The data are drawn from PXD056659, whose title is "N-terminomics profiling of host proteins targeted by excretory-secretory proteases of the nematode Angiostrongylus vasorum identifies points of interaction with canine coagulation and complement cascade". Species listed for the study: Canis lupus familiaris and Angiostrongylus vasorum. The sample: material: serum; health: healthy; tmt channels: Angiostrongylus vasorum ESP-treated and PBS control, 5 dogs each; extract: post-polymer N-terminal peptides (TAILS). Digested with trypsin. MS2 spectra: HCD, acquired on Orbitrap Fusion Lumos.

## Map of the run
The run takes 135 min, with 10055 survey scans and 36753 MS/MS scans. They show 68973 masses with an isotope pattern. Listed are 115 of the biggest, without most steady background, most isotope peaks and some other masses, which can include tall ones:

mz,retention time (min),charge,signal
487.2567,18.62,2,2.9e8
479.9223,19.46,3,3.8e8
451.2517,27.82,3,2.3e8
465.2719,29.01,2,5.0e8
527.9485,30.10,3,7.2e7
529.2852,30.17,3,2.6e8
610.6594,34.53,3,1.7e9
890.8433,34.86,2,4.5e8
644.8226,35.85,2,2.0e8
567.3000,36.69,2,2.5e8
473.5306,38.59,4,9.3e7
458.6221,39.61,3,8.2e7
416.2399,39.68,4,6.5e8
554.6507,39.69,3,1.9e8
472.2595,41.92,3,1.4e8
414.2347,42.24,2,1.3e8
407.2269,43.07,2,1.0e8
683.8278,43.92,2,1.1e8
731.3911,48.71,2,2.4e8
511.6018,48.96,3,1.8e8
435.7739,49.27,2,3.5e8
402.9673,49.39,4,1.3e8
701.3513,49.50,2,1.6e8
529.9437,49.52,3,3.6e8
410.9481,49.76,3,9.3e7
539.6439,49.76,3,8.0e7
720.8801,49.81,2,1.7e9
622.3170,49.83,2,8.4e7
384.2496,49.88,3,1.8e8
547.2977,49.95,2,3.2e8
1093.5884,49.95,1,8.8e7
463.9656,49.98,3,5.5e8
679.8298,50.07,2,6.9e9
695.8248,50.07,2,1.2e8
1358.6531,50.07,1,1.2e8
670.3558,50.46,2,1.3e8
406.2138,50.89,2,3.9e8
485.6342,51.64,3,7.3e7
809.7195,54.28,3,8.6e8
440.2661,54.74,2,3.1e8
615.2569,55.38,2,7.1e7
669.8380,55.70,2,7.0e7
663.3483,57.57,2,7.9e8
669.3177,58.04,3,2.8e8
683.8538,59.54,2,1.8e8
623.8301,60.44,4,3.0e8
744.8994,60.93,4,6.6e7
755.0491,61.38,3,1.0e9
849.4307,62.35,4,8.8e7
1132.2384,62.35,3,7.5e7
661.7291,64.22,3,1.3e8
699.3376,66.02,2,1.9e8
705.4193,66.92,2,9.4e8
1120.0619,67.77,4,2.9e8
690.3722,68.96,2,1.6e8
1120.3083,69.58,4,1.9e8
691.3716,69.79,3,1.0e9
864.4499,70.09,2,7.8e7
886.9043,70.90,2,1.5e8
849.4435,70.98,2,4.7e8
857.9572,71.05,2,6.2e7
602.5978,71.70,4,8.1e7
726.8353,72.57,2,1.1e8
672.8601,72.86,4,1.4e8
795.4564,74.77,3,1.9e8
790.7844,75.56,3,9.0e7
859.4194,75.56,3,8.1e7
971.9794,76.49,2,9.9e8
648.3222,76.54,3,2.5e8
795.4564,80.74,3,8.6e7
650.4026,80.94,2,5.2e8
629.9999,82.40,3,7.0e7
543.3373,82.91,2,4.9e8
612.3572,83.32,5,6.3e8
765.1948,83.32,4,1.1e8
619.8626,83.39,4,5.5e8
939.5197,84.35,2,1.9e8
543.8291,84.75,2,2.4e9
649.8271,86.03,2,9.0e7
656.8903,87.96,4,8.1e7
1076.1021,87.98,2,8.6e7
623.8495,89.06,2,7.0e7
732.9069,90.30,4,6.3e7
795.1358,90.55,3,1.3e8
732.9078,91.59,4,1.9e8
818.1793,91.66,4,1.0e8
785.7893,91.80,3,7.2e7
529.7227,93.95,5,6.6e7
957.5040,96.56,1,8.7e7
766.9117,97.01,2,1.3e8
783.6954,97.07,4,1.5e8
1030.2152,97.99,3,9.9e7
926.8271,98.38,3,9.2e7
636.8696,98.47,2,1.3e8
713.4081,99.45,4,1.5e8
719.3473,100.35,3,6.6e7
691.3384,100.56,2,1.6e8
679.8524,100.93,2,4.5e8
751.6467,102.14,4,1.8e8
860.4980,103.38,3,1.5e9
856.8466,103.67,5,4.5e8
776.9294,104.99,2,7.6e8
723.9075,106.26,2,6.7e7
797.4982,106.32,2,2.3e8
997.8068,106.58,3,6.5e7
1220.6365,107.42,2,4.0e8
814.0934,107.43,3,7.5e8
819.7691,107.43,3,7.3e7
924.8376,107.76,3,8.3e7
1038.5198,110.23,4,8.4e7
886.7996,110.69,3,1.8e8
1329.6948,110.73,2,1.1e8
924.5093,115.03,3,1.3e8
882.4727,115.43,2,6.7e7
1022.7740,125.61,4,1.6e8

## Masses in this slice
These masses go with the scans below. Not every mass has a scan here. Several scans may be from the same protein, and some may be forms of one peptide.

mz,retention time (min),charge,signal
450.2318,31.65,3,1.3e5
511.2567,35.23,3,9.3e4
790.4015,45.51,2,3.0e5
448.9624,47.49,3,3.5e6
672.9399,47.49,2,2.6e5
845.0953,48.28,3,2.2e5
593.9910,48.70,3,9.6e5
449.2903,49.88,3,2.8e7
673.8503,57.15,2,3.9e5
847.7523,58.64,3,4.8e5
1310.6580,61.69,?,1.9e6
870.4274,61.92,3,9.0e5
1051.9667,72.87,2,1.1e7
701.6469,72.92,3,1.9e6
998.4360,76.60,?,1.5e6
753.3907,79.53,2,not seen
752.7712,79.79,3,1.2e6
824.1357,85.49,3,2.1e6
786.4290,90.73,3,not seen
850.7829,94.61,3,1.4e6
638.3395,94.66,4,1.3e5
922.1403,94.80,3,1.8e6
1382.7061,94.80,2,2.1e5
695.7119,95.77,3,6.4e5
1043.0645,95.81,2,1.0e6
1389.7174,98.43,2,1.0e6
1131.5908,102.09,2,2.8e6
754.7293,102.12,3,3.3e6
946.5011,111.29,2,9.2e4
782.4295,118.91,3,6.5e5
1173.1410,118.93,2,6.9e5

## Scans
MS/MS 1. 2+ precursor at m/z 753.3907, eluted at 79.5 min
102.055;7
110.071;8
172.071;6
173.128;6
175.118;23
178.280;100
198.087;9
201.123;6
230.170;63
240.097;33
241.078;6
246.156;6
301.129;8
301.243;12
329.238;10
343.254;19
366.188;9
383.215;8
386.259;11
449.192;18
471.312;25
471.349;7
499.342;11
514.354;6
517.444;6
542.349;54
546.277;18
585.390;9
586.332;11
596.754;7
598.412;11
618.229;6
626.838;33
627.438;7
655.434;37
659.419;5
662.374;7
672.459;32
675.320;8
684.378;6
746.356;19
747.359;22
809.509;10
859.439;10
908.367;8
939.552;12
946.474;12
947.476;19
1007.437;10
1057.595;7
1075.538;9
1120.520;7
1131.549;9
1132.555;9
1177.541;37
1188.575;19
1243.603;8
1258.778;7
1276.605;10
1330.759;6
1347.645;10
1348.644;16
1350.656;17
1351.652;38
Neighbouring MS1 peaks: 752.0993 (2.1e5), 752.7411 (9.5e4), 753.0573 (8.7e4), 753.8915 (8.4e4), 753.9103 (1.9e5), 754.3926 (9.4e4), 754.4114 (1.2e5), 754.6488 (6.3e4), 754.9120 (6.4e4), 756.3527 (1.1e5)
Call: (tmt)-VGLVSWGEGC(cam)GR
Assignment confidence: high, 99%
Could also be: -
Fragment matches:
102.055	immonium E
175.118	y1
230.170	cleaved tag
301.243	a1
329.238	b1
386.259	b2
449.192	y4
471.349	a3
499.342	b3
598.412	b4
618.229	y6-NH3
908.367	y8
1007.437	y9
1057.595	b8
1120.520	y10
1177.541	y11

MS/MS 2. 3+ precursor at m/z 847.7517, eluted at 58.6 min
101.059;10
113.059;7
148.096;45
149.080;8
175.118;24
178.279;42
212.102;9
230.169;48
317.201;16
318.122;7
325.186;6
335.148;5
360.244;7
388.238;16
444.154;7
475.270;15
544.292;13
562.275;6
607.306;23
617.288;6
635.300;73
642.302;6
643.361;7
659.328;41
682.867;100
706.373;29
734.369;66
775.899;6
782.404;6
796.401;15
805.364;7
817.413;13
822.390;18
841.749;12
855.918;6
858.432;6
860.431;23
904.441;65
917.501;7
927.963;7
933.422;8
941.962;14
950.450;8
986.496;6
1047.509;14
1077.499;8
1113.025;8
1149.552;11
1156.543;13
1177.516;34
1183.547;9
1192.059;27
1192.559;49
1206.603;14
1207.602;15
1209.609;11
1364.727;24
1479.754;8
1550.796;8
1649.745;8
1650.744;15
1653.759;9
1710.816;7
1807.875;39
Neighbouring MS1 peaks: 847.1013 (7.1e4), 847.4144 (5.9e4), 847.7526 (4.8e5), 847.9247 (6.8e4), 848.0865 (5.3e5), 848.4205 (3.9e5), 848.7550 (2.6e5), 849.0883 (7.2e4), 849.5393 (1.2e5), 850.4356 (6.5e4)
Call: (tmt)-SASC(cam)VPC(cam)ADGK(tmt)QYPNLC(cam)R
Assignment confidence: high, 99%
Could also be: -
Fragment matches:
175.118	y1
212.102	internal PN
230.169	cleaved tag
317.201	b1
318.122	y2-NH3
325.186	internal PNL
335.148	y2
360.244	a2
388.238	b2
444.154	internal PC(cam)AD
475.270	b3
562.275	y4
607.306	a4
617.288	b4-H2O
635.300	b4
642.302	y5-NH3
659.328	y5
682.867	y9^2+
706.373	a5
734.369	b5
775.899	y11^2+
796.401	b11^2+
805.364	y6-NH3
822.390	y6
841.749	prec-H2O^3+
855.918	y12^2+
858.432	internal PC(cam)ADGK(tmt)
860.431	b12^2+
904.441	y13^2+
933.422	y7-NH3
941.962	b13^2+
950.450	y7
1047.509	b15^2+
1077.499	y16^2+
1113.025	y17^2+
1177.516	b9
1364.727	y9
1479.754	y10
1550.796	y11
1710.816	y12
1807.875	y13

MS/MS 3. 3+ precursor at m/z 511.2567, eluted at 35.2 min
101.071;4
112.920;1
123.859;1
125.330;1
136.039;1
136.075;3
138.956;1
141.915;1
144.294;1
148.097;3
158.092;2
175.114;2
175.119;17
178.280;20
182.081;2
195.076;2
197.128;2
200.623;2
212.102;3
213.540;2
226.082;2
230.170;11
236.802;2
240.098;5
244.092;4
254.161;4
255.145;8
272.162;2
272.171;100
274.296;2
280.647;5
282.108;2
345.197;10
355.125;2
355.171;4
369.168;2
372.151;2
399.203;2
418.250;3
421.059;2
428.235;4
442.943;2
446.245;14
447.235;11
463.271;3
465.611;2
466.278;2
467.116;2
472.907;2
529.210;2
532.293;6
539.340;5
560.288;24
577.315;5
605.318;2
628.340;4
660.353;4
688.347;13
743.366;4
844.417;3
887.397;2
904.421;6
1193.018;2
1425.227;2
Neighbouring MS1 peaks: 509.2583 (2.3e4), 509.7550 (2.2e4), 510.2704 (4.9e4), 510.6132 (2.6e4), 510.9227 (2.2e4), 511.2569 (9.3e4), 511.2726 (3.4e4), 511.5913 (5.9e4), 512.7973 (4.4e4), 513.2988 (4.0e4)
Call: (tmt)-DTNQTDQIDPR
Assignment confidence: high, 99%
Could also be: -
Fragment matches:
101.071	immonium Q
158.092	y1-NH3
175.119	y1
230.170	cleaved tag
244.092	internal DQ
254.161	y2-H2O
255.145	y2-NH3
272.171	y2
345.197	b1
418.250	a2
428.235	b2-H2O
446.245	b2
532.293	a3
560.288	b3
628.340	y5
660.353	a4
688.347	b4
743.366	y6
844.417	y7
887.397	b6-NH3
904.421	b6

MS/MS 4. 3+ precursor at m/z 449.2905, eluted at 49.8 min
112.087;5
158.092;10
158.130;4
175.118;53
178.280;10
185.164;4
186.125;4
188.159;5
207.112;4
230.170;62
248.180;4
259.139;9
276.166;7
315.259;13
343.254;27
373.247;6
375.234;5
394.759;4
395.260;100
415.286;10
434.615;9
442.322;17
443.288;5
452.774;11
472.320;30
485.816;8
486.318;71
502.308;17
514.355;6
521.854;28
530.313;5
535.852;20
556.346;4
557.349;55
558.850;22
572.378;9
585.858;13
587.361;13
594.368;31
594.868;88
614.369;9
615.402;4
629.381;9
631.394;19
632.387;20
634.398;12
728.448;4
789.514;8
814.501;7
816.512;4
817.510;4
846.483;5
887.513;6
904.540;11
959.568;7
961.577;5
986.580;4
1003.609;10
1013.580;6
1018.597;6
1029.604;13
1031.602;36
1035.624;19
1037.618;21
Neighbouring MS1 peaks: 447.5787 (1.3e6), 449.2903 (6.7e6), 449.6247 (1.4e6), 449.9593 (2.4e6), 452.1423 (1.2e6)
Call: (tmt)-LVN(deam)GK(tmt)VTR
Assignment confidence: high, 99%
Could also be: -
Fragment matches:
112.087	immonium R-NH3
158.092	y1-NH3
175.118	y1
230.170	cleaved tag
259.139	y2-NH3
276.166	y2
315.259	a1
343.254	b1
375.234	y3
395.260	y5^2+
415.286	internal GK(tmt)
442.322	b2
443.288	prec-H2O^3+
452.774	y6^2+
486.318	b5^2+
502.308	y7^2+
514.355	internal GK(tmt)V
530.313	internal N(deam)GK(tmt)
535.852	b6^2+
557.349	b3
614.369	b4
615.402	internal GK(tmt)VT
629.381	internal VN(deam)GK(tmt)
789.514	y5
887.513	y6-NH3
904.540	y6
986.580	y7-NH3
1003.609	y7

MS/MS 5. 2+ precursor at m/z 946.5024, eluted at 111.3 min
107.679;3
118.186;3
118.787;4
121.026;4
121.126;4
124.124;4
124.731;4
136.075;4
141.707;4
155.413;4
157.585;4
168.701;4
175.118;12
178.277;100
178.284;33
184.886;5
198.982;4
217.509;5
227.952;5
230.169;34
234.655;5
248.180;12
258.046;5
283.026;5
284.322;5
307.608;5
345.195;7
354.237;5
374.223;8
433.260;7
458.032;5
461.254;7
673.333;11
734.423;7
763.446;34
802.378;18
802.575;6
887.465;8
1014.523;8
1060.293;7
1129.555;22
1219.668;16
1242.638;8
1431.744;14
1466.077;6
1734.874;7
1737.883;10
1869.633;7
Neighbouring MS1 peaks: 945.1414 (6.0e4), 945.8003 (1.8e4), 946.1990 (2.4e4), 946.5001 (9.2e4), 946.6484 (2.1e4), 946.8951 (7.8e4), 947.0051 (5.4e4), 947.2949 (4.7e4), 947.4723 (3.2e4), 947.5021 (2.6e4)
Call: (tmt)-SGSPDELVDLFGISAR
Assignment confidence: fairly high, 95%
Could also be: -
Fragment matches:
175.118	y1
230.169	cleaved tag
374.223	b2
433.260	a3
461.254	b3
673.333	b5
763.446	y7
802.378	b6
1014.523	b8
1129.555	b9
1219.668	y11
1242.638	b10
1431.744	y13

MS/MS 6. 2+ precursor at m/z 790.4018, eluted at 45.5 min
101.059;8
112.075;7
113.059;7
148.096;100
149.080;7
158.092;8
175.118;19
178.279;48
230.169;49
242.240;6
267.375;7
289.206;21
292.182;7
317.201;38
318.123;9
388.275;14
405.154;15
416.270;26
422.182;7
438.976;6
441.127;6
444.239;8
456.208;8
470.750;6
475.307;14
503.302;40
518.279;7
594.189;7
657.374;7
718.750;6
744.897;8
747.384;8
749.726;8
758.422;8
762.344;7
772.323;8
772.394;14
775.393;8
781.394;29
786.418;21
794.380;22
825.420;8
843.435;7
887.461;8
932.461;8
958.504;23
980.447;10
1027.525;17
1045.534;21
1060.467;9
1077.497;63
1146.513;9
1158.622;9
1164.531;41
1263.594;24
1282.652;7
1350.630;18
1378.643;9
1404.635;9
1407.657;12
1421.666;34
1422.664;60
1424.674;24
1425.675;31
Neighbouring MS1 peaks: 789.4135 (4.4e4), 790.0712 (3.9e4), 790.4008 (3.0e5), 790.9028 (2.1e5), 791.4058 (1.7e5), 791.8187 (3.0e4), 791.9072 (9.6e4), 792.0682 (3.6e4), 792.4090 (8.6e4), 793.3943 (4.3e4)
Call: (tmt)-SVSPGETASISC(cam)R
Assignment confidence: high, 99%
Could also be: -
Fragment matches:
158.092	y1-NH3
175.118	y1
230.169	cleaved tag
289.206	a1
317.201	b1
318.123	y2-NH3
388.275	a2
405.154	y3-NH3
416.270	b2
422.182	y3
456.208	internal PGETA
475.307	a3
503.302	b3
657.374	b5
758.422	a6
781.394	prec-H2O^2+
786.418	b6
794.380	y7
887.461	b7
958.504	b8
980.447	y9
1027.525	b9-H2O
1045.534	b9
1060.467	y10-NH3
1077.497	y10
1146.513	y11-H2O
1158.622	b10
1164.531	y11
1263.594	y12

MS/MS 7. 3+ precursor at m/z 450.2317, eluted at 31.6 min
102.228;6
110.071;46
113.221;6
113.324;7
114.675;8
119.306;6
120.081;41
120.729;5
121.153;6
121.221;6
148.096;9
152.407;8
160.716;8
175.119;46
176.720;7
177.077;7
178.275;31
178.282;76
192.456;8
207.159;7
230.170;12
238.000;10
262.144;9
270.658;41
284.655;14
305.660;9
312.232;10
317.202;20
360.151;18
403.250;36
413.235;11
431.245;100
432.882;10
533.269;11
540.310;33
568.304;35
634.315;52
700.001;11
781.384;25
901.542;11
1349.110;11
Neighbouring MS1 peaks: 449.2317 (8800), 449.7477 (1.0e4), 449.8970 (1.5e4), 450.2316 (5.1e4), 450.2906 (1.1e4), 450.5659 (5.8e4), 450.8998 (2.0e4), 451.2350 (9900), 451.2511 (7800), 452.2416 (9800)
Call: (tmt)-SNHFTGVSDR
Assignment confidence: high, 99%
Could also be: -
Fragment matches:
110.071	immonium H
120.081	immonium F
175.119	y1
230.170	cleaved tag
284.655	b3^2+
317.202	b1
360.151	y3-NH3
403.250	a2
413.235	b2-H2O
431.245	b2
533.269	y5
540.310	a3
568.304	b3
634.315	y6
781.384	y7

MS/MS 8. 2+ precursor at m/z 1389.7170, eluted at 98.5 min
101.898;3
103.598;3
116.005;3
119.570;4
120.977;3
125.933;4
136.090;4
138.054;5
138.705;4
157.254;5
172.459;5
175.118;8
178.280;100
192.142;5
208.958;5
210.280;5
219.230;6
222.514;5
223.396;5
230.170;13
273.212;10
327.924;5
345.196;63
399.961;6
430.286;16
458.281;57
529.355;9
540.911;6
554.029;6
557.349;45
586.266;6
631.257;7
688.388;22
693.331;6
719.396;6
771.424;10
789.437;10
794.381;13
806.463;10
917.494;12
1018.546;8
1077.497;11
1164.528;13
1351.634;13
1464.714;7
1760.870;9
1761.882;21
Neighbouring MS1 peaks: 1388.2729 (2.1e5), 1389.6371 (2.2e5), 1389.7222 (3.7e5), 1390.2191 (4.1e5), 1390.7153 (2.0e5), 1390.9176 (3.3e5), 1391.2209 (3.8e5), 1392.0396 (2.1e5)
Relative to scan 6, the neutral mass is about 1198.63 Da heavier. Shared peaks include scan 6's y1, y7, y10 and y11.
Call: (tmt)-DIVMTQTPLSLSVSPGETASISC(cam)R
Assignment confidence: high, 99%
Could also be: -
Fragment matches:
175.118	y1
230.170	cleaved tag
345.196	b1
430.286	a2
458.281	b2
529.355	a3
557.349	b3
688.388	b4
693.331	y6
771.424	b5-H2O
789.437	b5
794.381	y7
917.494	b6
1018.546	b7
1077.497	y10
1164.528	y11
1760.870	y17

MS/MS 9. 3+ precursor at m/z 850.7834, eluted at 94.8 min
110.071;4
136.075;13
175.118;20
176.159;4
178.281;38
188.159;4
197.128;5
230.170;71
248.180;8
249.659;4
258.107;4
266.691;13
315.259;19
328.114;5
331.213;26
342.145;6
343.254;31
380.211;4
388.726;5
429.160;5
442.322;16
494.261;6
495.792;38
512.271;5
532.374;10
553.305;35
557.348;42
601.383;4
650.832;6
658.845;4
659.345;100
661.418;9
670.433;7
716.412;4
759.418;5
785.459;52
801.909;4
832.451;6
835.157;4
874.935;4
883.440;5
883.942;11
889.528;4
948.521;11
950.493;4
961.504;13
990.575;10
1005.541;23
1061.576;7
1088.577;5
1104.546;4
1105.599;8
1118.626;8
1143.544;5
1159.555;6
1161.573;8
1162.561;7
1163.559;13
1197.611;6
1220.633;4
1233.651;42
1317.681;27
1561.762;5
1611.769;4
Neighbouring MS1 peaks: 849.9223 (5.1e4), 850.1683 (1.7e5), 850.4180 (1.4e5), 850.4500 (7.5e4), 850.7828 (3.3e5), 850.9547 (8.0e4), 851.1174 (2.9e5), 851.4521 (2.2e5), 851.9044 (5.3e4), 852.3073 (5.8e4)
Call: (tmt)-IVDIDYGLDPDDTLDEK(tmt)R
Assignment confidence: high, 99%
Could also be: -
Fragment matches:
136.075	immonium Y
175.118	y1
230.170	cleaved tag
266.691	y2^2+
315.259	a1
328.114	internal DPD
331.213	y3^2+
343.254	b1
380.211	y4-NH3^2+
388.726	y4^2+
429.160	internal PDDT
442.322	b2
495.792	y6^2+
532.374	y2
553.305	y7^2+
557.348	b3
650.832	y9-NH3^2+
659.345	y9^2+
661.418	y3
670.433	b4
759.418	y4-NH3
785.459	b5
801.909	y12^2+
874.935	y13-NH3^2+
883.440	y13^2+
889.528	y5
948.521	b6
990.575	y6
1005.541	b7
1088.577	y7-NH3
1104.546	y17^2+
1105.599	y7
1118.626	b8
1220.633	y8
1233.651	b9
1317.681	y9

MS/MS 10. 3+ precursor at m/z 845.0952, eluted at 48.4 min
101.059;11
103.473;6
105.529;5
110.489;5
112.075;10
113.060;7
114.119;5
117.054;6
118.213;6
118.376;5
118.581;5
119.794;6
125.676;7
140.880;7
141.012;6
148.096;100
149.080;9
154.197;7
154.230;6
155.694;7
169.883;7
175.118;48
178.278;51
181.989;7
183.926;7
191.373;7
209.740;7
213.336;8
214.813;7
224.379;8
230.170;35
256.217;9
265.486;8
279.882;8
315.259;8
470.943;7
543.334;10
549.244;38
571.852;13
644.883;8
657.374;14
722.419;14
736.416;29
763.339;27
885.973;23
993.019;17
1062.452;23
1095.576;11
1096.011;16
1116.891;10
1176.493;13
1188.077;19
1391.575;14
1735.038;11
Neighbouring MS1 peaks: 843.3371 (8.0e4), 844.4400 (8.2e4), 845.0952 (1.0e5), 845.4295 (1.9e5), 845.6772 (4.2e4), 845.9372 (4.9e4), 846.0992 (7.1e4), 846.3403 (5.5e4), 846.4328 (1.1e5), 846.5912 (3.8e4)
Call: (tmt)-LAENQK(tmt)SQNPSDVDC(cam)VDR
Assignment confidence: high, 99%
Could also be: -
Fragment matches:
175.118	y1
230.170	cleaved tag
315.259	a1
543.334	b3
549.244	y4
571.852	b6^2+
657.374	b4
736.416	b9^2+
763.339	y6
885.973	b12^2+
993.019	b14^2+
1062.452	y9
1096.011	y17^2+
1176.493	y10
1391.575	y12

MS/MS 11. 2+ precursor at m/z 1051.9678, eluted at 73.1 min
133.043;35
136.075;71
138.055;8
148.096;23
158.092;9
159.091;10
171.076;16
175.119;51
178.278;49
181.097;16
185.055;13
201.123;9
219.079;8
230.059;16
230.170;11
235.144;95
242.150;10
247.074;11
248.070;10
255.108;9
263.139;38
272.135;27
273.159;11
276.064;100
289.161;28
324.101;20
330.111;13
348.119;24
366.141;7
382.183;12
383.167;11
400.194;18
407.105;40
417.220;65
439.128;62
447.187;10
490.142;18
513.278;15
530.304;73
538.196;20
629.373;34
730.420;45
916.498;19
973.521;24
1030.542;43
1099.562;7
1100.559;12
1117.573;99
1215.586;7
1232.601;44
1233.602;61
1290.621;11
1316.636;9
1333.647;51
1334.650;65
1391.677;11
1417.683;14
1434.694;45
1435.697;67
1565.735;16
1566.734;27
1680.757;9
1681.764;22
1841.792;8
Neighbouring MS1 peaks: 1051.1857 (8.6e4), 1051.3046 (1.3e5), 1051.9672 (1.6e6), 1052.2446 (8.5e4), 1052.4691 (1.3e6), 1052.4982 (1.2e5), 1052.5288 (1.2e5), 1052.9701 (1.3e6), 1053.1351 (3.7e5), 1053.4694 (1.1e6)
Call: VYC(cam)DMTTDSGGWTVIQNR
Assignment confidence: high, 99%
Could also be: -
Fragment matches:
133.043	immonium C(cam)
136.075	immonium Y
158.092	y1-NH3
159.091	immonium W
175.119	y1
201.123	internal TV
219.079	internal DM-CO
235.144	a2
242.150	internal IQ
247.074	internal DM
248.070	internal C(cam)D-CO
263.139	b2
272.135	y2-NH3
276.064	internal C(cam)D
289.161	y2
324.101	internal YC(cam)
330.111	internal DMT-H2O
348.119	internal DMT
400.194	y3-NH3
407.105	internal C(cam)DM
417.220	y3
439.128	internal YC(cam)D
513.278	y4-NH3
530.304	y4
538.196	b4
629.373	y5
730.420	y6
916.498	y7
973.521	y8
1030.542	y9
1099.562	y10-H2O
1117.573	y10
1232.601	y11
1233.602	y11 isotope
1333.647	y12
1334.650	y12 isotope
1434.694	y13
1435.697	y13 isotope
1565.735	y14
1566.734	y14 isotope
1680.757	y15

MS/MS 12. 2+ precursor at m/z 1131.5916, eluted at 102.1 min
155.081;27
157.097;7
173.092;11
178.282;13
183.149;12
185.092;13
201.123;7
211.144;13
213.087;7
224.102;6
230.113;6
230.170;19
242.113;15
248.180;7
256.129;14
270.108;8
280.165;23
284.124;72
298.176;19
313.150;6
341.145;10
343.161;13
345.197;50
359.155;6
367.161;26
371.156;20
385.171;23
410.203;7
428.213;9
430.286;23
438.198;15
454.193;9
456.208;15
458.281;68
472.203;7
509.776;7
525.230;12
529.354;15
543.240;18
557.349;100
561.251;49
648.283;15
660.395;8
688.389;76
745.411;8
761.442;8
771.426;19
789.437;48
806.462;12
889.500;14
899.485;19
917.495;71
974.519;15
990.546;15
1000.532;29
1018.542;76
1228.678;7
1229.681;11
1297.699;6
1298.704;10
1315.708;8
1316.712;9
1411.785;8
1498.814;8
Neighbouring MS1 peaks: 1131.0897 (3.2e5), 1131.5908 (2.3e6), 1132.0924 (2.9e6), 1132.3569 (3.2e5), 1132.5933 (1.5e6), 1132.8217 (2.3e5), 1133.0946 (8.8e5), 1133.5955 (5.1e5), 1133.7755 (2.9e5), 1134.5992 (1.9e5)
Relative to scan 8, this peptide measures about 516.25 Da lighter. The peaks in common include that scan's b1, b2, b3, b4, b5, b6 and b7. Moved by the same mass: that scan's y10 to 561.251 (y6 here), y11 to 648.283 (y7 here).
Call: (tmt)-DIVMTQTPLSLSVSPGETAS
Assignment confidence: high, 99%
Could also be: -
Fragment matches:
155.081	internal PG
157.097	internal SP-CO
173.092	internal TA
183.149	internal PL-CO
185.092	internal SP
201.123	internal LS
211.144	internal PL
224.102	internal SPG-H2O
230.113	internal TQ
230.170	cleaved tag
242.113	internal SPG
280.165	internal PLS-H2O
284.124	internal PGE
298.176	internal PLS
345.197	b1
359.155	internal GETA
371.156	internal SPGE
385.171	internal PGET
428.213	internal TQTP
430.286	a2
456.208	internal PGETA
458.281	b2
529.354	a3
543.240	y6-H2O
557.349	b3
561.251	y6
648.283	y7
660.395	a4
688.389	b4
761.442	a5
771.426	b5-H2O
789.437	b5
889.500	a6
899.485	b6-H2O
917.495	b6
990.546	a7
1000.532	b7-H2O
1018.542	b7
1228.678	b9
1229.681	b9 isotope
1297.699	b10-H2O
1315.708	b10
1316.712	b10 isotope
1498.814	b12-NH3

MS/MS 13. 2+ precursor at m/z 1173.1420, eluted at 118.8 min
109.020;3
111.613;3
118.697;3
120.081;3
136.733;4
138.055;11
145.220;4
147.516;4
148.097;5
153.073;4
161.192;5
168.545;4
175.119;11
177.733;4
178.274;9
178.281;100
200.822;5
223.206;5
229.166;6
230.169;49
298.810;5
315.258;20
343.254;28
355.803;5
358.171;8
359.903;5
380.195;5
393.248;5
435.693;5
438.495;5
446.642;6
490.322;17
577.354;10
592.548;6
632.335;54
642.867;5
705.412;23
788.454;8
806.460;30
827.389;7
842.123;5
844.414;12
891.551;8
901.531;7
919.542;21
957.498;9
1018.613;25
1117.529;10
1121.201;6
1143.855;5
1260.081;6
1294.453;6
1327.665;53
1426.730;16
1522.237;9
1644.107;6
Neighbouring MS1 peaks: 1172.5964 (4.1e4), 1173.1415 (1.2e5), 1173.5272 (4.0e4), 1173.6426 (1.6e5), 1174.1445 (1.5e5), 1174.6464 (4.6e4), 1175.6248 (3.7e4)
Call: (tmt)-IFSQTIVPIC(cam)LPDSGLAER
Assignment confidence: high, 99%
Could also be: -
Fragment matches:
120.081	immonium F
175.119	y1
230.169	cleaved tag
315.258	a1
343.254	b1
358.171	y3-NH3
490.322	b2
577.354	b3
632.335	y6
705.412	b4
788.454	b5-H2O
806.460	b5
827.389	y8-NH3
844.414	y8
891.551	a6
901.531	b6-H2O
919.542	b6
957.498	y9
1018.613	b7
1117.529	y10
1327.665	y12
1426.730	y13

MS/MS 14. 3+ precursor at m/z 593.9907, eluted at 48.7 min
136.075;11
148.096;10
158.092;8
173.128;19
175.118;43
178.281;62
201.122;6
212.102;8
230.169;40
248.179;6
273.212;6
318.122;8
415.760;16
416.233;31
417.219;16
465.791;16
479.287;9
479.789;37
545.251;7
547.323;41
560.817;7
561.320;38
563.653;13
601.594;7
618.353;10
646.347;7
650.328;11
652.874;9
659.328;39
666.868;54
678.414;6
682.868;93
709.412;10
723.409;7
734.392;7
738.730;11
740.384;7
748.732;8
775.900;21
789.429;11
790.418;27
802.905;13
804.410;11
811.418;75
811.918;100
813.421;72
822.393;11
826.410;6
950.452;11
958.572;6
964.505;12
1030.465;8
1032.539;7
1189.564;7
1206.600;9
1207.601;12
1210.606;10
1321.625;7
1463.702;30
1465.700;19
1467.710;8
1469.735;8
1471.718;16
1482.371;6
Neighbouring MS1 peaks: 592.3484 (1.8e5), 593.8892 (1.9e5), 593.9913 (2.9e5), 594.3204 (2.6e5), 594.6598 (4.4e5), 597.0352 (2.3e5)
Relative to scan 2, this peptide measures about 761.28 Da lighter. Recurring here: scan 2's y1, y5, y6, y7 and y9^2+. Moved by the same mass, divided by the ion's charge: that scan's b9 to 416.233 (b2 here), b11^2+ to 415.760 (b4^2+ here), b12^2+ to 479.789 (b5^2+ here), b13^2+ to 561.320 (b6^2+ here), b15^2+ to 666.868 (b8^2+ here).
Call: (tmt)-ADGK(tmt)QYPNLC(cam)R
Assignment confidence: high, 99%
Could also be: -
Fragment matches:
136.075	immonium Y
158.092	y1-NH3
175.118	y1
230.169	cleaved tag
273.212	a1
318.122	y2-NH3
415.760	b4^2+
416.233	b2
479.789	b5^2+
545.251	y4-NH3
561.320	b6^2+
659.328	y5
666.868	b8^2+
682.868	y9^2+
723.409	b9^2+
740.384	y10^2+
822.393	y6
950.452	y7
958.572	b5

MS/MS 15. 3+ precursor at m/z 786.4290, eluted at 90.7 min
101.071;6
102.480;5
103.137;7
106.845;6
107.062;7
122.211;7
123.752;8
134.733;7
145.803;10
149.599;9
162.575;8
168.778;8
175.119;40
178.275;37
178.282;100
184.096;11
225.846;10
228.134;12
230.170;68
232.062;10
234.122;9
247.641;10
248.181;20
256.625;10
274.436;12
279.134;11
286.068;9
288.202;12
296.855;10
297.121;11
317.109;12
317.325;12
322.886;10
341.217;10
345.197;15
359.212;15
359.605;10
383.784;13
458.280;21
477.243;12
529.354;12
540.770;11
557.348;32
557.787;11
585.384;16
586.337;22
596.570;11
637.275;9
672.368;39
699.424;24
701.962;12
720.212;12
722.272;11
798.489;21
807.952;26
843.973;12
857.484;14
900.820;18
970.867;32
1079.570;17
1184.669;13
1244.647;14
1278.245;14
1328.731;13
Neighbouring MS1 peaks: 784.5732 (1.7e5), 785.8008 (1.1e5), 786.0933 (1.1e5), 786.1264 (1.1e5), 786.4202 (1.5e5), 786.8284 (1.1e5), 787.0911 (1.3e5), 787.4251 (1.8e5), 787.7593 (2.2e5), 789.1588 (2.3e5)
Call: (tmt)-EVQLVETEGDLVK(succ)PGGSLR via the M+2 peak
Assignment confidence: low, 40%
Could also be: -
Fragment matches:
101.071	immonium Q
175.119	y1
230.170	cleaved tag
288.202	y2
359.212	b1
458.280	b2
586.337	b3
699.424	b4
798.489	b5

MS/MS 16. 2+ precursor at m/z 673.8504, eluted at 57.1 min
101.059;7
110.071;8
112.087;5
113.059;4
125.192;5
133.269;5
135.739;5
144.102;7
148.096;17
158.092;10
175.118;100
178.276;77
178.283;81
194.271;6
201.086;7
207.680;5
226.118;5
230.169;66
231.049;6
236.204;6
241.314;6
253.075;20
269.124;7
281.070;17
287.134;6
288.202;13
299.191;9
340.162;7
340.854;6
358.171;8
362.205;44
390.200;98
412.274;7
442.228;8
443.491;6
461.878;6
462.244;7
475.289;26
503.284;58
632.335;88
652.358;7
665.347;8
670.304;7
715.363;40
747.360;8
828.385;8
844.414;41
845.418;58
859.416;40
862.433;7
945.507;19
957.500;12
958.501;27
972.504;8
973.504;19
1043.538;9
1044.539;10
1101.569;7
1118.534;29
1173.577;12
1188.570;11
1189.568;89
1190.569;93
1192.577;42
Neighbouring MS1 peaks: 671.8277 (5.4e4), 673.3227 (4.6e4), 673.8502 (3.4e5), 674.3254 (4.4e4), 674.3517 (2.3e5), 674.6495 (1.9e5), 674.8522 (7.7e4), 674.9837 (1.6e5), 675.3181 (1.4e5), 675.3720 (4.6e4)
Relative to scan 13, the neutral mass is about 998.58 Da lighter. Shared peaks include that scan's y1, y6, y8 and y9.
Call: (tmt)-C(cam)LPDSGLAER
Assignment confidence: high, 99%
Could also be: -
Fragment matches:
112.087	immonium R-NH3
158.092	y1-NH3
175.118	y1
201.086	internal AE
230.169	cleaved tag
287.134	y2-NH3
358.171	y3-NH3
362.205	a1
390.200	b1
475.289	a2
503.284	b2
632.335	y6
715.363	b4
747.360	y7
844.414	y8
859.416	b6
957.500	y9
972.504	b7
1043.538	b8
1044.539	b8 isotope

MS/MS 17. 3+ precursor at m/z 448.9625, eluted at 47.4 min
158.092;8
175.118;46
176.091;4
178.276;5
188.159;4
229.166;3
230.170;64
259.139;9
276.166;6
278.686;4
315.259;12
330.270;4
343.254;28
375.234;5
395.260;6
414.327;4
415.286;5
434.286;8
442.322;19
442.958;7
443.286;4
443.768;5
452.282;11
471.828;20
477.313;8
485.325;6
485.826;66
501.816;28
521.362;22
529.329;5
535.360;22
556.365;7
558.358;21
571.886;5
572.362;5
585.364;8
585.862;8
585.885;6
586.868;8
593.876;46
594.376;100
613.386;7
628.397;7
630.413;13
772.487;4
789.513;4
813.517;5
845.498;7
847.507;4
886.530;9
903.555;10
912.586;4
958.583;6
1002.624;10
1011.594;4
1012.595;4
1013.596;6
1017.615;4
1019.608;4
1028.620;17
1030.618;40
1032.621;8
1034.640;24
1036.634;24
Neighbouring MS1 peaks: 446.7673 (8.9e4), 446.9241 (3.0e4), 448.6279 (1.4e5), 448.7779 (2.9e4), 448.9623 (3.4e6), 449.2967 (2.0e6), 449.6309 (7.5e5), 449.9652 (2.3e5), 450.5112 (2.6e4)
Relative to scan 4, the neutral mass is about 0.98 Da lighter. The peaks in common include scan 4's b1, b2, y1, y2, y3, y5 and y5^2+. Shifted by that mass, divided by the ion's charge: scan 4's b3 to 556.365, b4 to 613.386, b5^2+ to 485.826, b6^2+ to 535.360, y6 to 903.555.
Call: (tmt)-LVNGK(tmt)VTR
Assignment confidence: high, 99%
Could also be: -
Fragment matches:
158.092	y1-NH3
175.118	y1
230.170	cleaved tag
259.139	y2-NH3
276.166	y2
315.259	a1
343.254	b1
375.234	y3
395.260	y5^2+
414.327	a2
442.322	b2
442.958	prec-H2O^3+
443.286	prec-NH3^3+
443.768	y6-NH3^2+
452.282	y6^2+
477.313	b5-NH3^2+
485.826	b5^2+
501.816	y7^2+
529.329	internal NGK(tmt)
535.360	b6^2+
556.365	b3
585.885	b7^2+
613.386	b4
628.397	internal VNGK(tmt)
772.487	y5-NH3
789.513	y5
886.530	y6-NH3
903.555	y6
1002.624	y7

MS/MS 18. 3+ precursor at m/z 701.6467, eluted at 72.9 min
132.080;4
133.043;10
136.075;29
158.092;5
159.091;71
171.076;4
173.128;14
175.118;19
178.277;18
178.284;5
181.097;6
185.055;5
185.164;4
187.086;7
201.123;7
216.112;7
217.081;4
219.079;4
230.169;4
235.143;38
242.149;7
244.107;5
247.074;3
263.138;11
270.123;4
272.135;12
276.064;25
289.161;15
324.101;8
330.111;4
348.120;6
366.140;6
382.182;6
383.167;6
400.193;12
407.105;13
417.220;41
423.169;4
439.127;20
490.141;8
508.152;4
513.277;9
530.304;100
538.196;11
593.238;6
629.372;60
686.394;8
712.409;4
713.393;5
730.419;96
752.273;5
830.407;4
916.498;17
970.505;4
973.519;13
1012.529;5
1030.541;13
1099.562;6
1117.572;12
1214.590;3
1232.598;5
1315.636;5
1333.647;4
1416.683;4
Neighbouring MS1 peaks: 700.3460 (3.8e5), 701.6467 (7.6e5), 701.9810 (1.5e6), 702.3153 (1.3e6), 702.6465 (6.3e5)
The same neutral mass as scan 11, in a different charge state and at about the same time. The peaks in common include that scan's y5, y6, y7, y8, y9, y10, y11 and y12.
Call: VYC(cam)DMTTDSGGWTVIQNR
Assignment confidence: high, 99%
Could also be: -
Fragment matches:
133.043	immonium C(cam)
136.075	immonium Y
158.092	y1-NH3
159.091	immonium W
173.128	internal TV-CO
175.118	y1
201.123	internal TV
216.112	internal GW-CO
217.081	internal TD
219.079	internal DM-CO
235.143	a2
242.149	internal IQ
244.107	internal GW
247.074	internal DM
263.138	b2
272.135	y2-NH3
276.064	internal C(cam)D
289.161	y2
324.101	internal YC(cam)
330.111	internal DMT-H2O
348.120	internal DMT
400.193	y3-NH3
407.105	internal C(cam)DM
417.220	y3
423.169	b3
439.127	internal YC(cam)D
508.152	internal C(cam)DMT
513.277	y4-NH3
530.304	y4
538.196	b4
629.372	y5
712.409	y6-H2O
713.393	y6-NH3
730.419	y6
752.273	b6-H2O
916.498	y7
973.519	y8
1012.529	y9-H2O
1030.541	y9
1099.562	y10-H2O
1117.572	y10
1214.590	y11-H2O
1232.598	y11
1315.636	y12-H2O
1333.647	y12
1416.683	y13-H2O

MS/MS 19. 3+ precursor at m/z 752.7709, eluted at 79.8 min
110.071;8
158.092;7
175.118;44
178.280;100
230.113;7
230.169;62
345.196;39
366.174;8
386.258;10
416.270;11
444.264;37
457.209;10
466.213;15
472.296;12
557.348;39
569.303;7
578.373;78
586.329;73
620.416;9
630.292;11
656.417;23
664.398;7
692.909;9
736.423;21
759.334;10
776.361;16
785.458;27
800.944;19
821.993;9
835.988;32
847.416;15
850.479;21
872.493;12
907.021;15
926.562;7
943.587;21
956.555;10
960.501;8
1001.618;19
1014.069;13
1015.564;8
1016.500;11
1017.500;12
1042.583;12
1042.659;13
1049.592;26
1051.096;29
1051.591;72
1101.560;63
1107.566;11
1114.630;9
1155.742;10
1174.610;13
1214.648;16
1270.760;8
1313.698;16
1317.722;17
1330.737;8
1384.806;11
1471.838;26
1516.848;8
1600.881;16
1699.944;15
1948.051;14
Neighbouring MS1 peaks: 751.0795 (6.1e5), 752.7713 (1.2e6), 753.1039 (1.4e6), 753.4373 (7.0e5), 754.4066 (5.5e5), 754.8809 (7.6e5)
Call: (tmt)-QLVETEGDLVK(tmt)PGGSLR
Assignment confidence: fairly high, 90%
Could also be: -
Fragment matches:
158.092	y1-NH3
175.118	y1
230.169	cleaved tag
472.296	y7^2+
569.303	y6-NH3
578.373	y9^2+
586.329	y6
664.398	y11^2+
835.988	b11^2+
926.562	y7-NH3
943.587	y7
1042.659	y8
1101.560	b8
1155.742	y9
1214.648	b9
1270.760	y10
1313.698	b10

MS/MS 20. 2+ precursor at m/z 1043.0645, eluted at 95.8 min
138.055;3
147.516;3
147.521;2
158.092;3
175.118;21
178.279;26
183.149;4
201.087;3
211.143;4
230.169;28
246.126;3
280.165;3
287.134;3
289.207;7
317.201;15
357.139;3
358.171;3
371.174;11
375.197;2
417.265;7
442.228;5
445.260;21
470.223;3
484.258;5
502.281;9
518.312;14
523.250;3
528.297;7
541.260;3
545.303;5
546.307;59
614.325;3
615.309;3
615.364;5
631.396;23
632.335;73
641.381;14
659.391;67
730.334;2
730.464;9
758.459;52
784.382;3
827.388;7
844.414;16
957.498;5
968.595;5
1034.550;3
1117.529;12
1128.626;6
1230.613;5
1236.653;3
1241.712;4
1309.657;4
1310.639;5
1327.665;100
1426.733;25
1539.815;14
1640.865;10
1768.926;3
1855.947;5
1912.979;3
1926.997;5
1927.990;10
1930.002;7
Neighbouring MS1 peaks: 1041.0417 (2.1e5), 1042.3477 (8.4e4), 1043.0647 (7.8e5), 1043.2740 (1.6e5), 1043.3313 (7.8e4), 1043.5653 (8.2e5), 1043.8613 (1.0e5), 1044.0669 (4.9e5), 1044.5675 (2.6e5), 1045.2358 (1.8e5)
Compared with scan 13, this peptide measures about 260.16 Da lighter. The peaks in common include scan 13's y1, y6, y8, y9, y10, y12 and y13. Shifted by that mass: scan 13's b3 to 317.201 (b1 here), b4 to 445.260 (b2 here), b5 to 546.307 (b3 here), b6 to 659.391 (b4 here), b7 to 758.459 (b5 here).
Call: (tmt)-SQTIVPIC(cam)LPDSGLAER
Assignment confidence: high, 99%
Could also be: -
Fragment matches:
158.092	y1-NH3
175.118	y1
183.149	internal PI-CO
201.087	internal AE
211.143	internal PI
230.169	cleaved tag
287.134	y2-NH3
289.207	a1
317.201	b1
357.139	internal PDSG
358.171	y3-NH3
371.174	internal PIC(cam)
375.197	y3
417.265	a2
445.260	b2
470.223	internal PDSGL
484.258	internal PIC(cam)L
518.312	a3
528.297	b3-H2O
541.260	internal PDSGLA
545.303	y5
546.307	b3
614.325	y6-H2O
615.309	y6-NH3
631.396	a4
632.335	y6
641.381	b4-H2O
659.391	b4
730.334	y7-NH3
730.464	a5
758.459	b5
827.388	y8-NH3
844.414	y8
957.498	y9
968.595	b7
1034.550	prec-NH3^2+
1117.529	y10
1128.626	b8
1230.613	y11
1241.712	b9
1309.657	y12-H2O
1310.639	y12-NH3
1327.665	y12
1426.733	y13
1539.815	y14
1640.865	y15
1768.926	y16

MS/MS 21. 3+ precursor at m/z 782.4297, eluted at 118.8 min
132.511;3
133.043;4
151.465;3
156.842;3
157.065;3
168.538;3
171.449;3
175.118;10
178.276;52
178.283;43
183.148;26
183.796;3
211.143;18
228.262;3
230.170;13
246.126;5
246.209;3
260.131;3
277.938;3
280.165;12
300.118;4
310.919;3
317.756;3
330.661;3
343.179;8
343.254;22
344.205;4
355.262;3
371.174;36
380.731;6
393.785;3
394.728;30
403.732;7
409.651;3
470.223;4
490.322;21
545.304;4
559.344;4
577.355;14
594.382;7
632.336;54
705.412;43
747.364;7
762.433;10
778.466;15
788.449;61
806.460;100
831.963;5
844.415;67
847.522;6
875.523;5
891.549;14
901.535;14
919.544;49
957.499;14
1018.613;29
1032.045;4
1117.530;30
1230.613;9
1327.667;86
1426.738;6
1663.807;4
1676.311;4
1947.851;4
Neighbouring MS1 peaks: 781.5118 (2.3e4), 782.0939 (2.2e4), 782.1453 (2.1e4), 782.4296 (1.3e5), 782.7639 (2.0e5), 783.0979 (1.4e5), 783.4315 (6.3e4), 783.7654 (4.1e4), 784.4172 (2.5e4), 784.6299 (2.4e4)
The same neutral mass as scan 13, at another charge and at about the same time. The peaks in common include that scan's b7, y1, y6, y8, y9, y10, y12 and y13.
Call: (tmt)-IFSQTIVPIC(cam)LPDSGLAER
Assignment confidence: high, 99%
Could also be: -
Fragment matches:
133.043	immonium C(cam)
175.118	y1
183.148	internal PI-CO
211.143	internal PI
230.170	cleaved tag
300.118	internal PDS
343.254	b1
371.174	internal PIC(cam)
470.223	internal PDSGL
490.322	b2
545.304	y5
559.344	b3-H2O
577.355	b3
632.336	y6
705.412	b4
747.364	y7
778.466	a5
788.449	b5-H2O
806.460	b5
844.415	y8
891.549	a6
901.535	b6-H2O
919.544	b6
957.499	y9
1018.613	b7
1117.530	y10
1230.613	y11
1327.667	y12
1426.738	y13

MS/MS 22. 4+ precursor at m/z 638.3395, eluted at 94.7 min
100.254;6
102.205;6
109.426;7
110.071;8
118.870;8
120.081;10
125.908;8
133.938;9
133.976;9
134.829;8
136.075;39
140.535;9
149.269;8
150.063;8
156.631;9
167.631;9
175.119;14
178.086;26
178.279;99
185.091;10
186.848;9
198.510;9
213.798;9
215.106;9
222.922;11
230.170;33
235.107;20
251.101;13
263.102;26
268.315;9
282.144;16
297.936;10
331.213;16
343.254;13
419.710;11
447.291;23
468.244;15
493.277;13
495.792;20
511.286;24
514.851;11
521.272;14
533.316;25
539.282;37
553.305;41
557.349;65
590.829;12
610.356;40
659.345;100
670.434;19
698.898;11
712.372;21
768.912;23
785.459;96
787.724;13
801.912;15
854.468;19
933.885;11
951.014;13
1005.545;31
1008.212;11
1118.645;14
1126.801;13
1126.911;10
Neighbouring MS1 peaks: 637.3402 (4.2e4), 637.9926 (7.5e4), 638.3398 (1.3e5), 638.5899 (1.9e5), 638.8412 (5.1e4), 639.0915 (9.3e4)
The same neutral mass as scan 9, in a different charge state and at about the same time. Shared peaks include scan 9's b5, b7, y1, y3^2+, y6^2+, y7^2+, y9^2+ and y12^2+.
Call: (tmt)-IVDIDYGLDPDDTLDEK(tmt)R
Assignment confidence: high, 99%
Could also be: -
Fragment matches:
136.075	immonium Y
175.119	y1
230.170	cleaved tag
331.213	y3^2+
343.254	b1
495.792	y6^2+
553.305	y7^2+
557.349	b3
659.345	y9^2+
670.434	b4
785.459	b5
801.912	y12^2+
1005.545	b7

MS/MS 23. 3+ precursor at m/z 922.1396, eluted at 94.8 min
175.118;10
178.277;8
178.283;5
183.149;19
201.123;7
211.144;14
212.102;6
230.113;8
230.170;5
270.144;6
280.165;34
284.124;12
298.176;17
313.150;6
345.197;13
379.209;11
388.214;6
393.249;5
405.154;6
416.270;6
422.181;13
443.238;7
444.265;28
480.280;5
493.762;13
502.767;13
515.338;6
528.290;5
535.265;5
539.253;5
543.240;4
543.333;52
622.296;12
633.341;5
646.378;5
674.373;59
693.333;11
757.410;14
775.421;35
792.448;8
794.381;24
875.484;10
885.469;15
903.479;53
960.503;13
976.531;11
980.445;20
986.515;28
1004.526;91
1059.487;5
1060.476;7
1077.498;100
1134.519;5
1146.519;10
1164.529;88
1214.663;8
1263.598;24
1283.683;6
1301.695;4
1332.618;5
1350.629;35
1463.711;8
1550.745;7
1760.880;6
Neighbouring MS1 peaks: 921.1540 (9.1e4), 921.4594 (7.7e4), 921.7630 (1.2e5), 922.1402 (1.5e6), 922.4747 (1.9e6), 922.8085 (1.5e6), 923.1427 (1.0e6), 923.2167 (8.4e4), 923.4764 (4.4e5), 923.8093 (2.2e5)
Against scan 6, the neutral mass is about 1184.61 Da heavier. Shared peaks include scan 6's y1, y3, y7, y9, y10, y11 and y12.
Call: (tmt)-DIVMTQTPLSVSVSPGETASISC(cam)R
Assignment confidence: high, 98%
Could also be: -
Fragment matches:
175.118	y1
230.170	cleaved tag
280.165	internal PLS-H2O
284.124	internal PGE
298.176	internal PLS
345.197	b1
405.154	y3-NH3
422.181	y3
535.265	y4
539.253	y10^2+
543.240	internal PGETAS
622.296	y5
693.333	y6
794.381	y7
980.445	y9
1059.487	y10-H2O
1060.476	y10-NH3
1077.498	y10
1146.519	y11-H2O
1164.529	y11
1263.598	y12
1332.618	y13-H2O
1350.629	y13

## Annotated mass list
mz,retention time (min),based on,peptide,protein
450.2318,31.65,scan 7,(tmt)-SNHFTGVSDR,Ig-like domain-containing protein (A0A8C0SLW8)
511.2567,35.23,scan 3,(tmt)-DTNQTDQIDPR,PROC
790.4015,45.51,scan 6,(tmt)-SVSPGETASISC(cam)R,Ig-like domain-containing protein (A0A8C0SLW8)
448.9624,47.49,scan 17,(tmt)-LVNGK(tmt)VTR,PROC
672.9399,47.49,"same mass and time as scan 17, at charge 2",(tmt)-LVNGK(tmt)VTR,PROC
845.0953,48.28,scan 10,(tmt)-LAENQK(tmt)SQNPSDVDC(cam)VDR,LTF
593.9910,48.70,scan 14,(tmt)-ADGK(tmt)QYPNLC(cam)R,LTF
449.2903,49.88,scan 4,(tmt)-LVN(deam)GK(tmt)VTR,PROC
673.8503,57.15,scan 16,(tmt)-C(cam)LPDSGLAER,PROC
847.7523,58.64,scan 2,(tmt)-SASC(cam)VPC(cam)ADGK(tmt)QYPNLC(cam)R,LTF
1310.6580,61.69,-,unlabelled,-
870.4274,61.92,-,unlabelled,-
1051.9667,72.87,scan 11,VYC(cam)DMTTDSGGWTVIQNR,FGB
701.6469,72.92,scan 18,VYC(cam)DMTTDSGGWTVIQNR,FGB
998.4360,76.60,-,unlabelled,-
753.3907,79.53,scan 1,(tmt)-VGLVSWGEGC(cam)GR,PROC
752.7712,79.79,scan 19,(tmt)-QLVETEGDLVK(tmt)PGGSLR,Ig-like domain-containing protein (A0A8C0M349)
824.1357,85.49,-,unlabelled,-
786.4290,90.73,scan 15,(tmt)-EVQLVETEGDLVK(succ)PGGSLR via the M+2 peak (only a guess),"Ig-like domain-containing protein (A0A8C0M349), if the peptide is right"
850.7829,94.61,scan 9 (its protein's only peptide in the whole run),(tmt)-IVDIDYGLDPDDTLDEK(tmt)R,Transthyretin-like family protein (A0A0K0DMY2) (rests on one peptide)
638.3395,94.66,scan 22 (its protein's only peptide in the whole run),(tmt)-IVDIDYGLDPDDTLDEK(tmt)R,Transthyretin-like family protein (A0A0K0DMY2) (rests on one peptide)
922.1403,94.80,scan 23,(tmt)-DIVMTQTPLSVSVSPGETASISC(cam)R,a variant or close relative of Ig-like domain-containing protein (A0A8C0SLW8)
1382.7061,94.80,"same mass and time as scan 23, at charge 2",(tmt)-DIVMTQTPLSVSVSPGETASISC(cam)R,a variant or close relative of Ig-like domain-containing protein (A0A8C0SLW8)
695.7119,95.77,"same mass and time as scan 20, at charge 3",(tmt)-SQTIVPIC(cam)LPDSGLAER,PROC
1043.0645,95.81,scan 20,(tmt)-SQTIVPIC(cam)LPDSGLAER,PROC
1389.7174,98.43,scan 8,(tmt)-DIVMTQTPLSLSVSPGETASISC(cam)R,Ig-like domain-containing protein (A0A8C0SLW8)
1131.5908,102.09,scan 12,(tmt)-DIVMTQTPLSLSVSPGETAS,Ig-like domain-containing protein (A0A8C0SLW8)
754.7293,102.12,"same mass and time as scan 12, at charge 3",(tmt)-DIVMTQTPLSLSVSPGETAS,Ig-like domain-containing protein (A0A8C0SLW8)
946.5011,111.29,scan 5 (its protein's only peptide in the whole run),(tmt)-SGSPDELVDLFGISAR,transketolase (A0A0K0CXW0) (rests on one peptide)
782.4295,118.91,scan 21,(tmt)-IFSQTIVPIC(cam)LPDSGLAER,PROC
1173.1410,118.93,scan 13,(tmt)-IFSQTIVPIC(cam)LPDSGLAER,PROC

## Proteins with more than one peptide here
- Scans 1, 3, 4, 13, 16, 17, 20 and 21: 6 peptides of Vitamin K-dependent protein C (PROC, Q28278, Canis lupus). These scans cover residues 200-218, 309-327 and 412-423 of its 456 residues.
- Scans 2, 10 and 14: 3 peptides of Lactotransferrin (LTF, A0A8C0T396, Canis lupus). These scans cover residues 176-193 and 433-450 of its 711 residues.
- Scans 6, 7, 8, 12 and 23: 5 peptides of Ig-like domain-containing protein (A0A8C0SLW8, Canis lupus) or of its close relatives.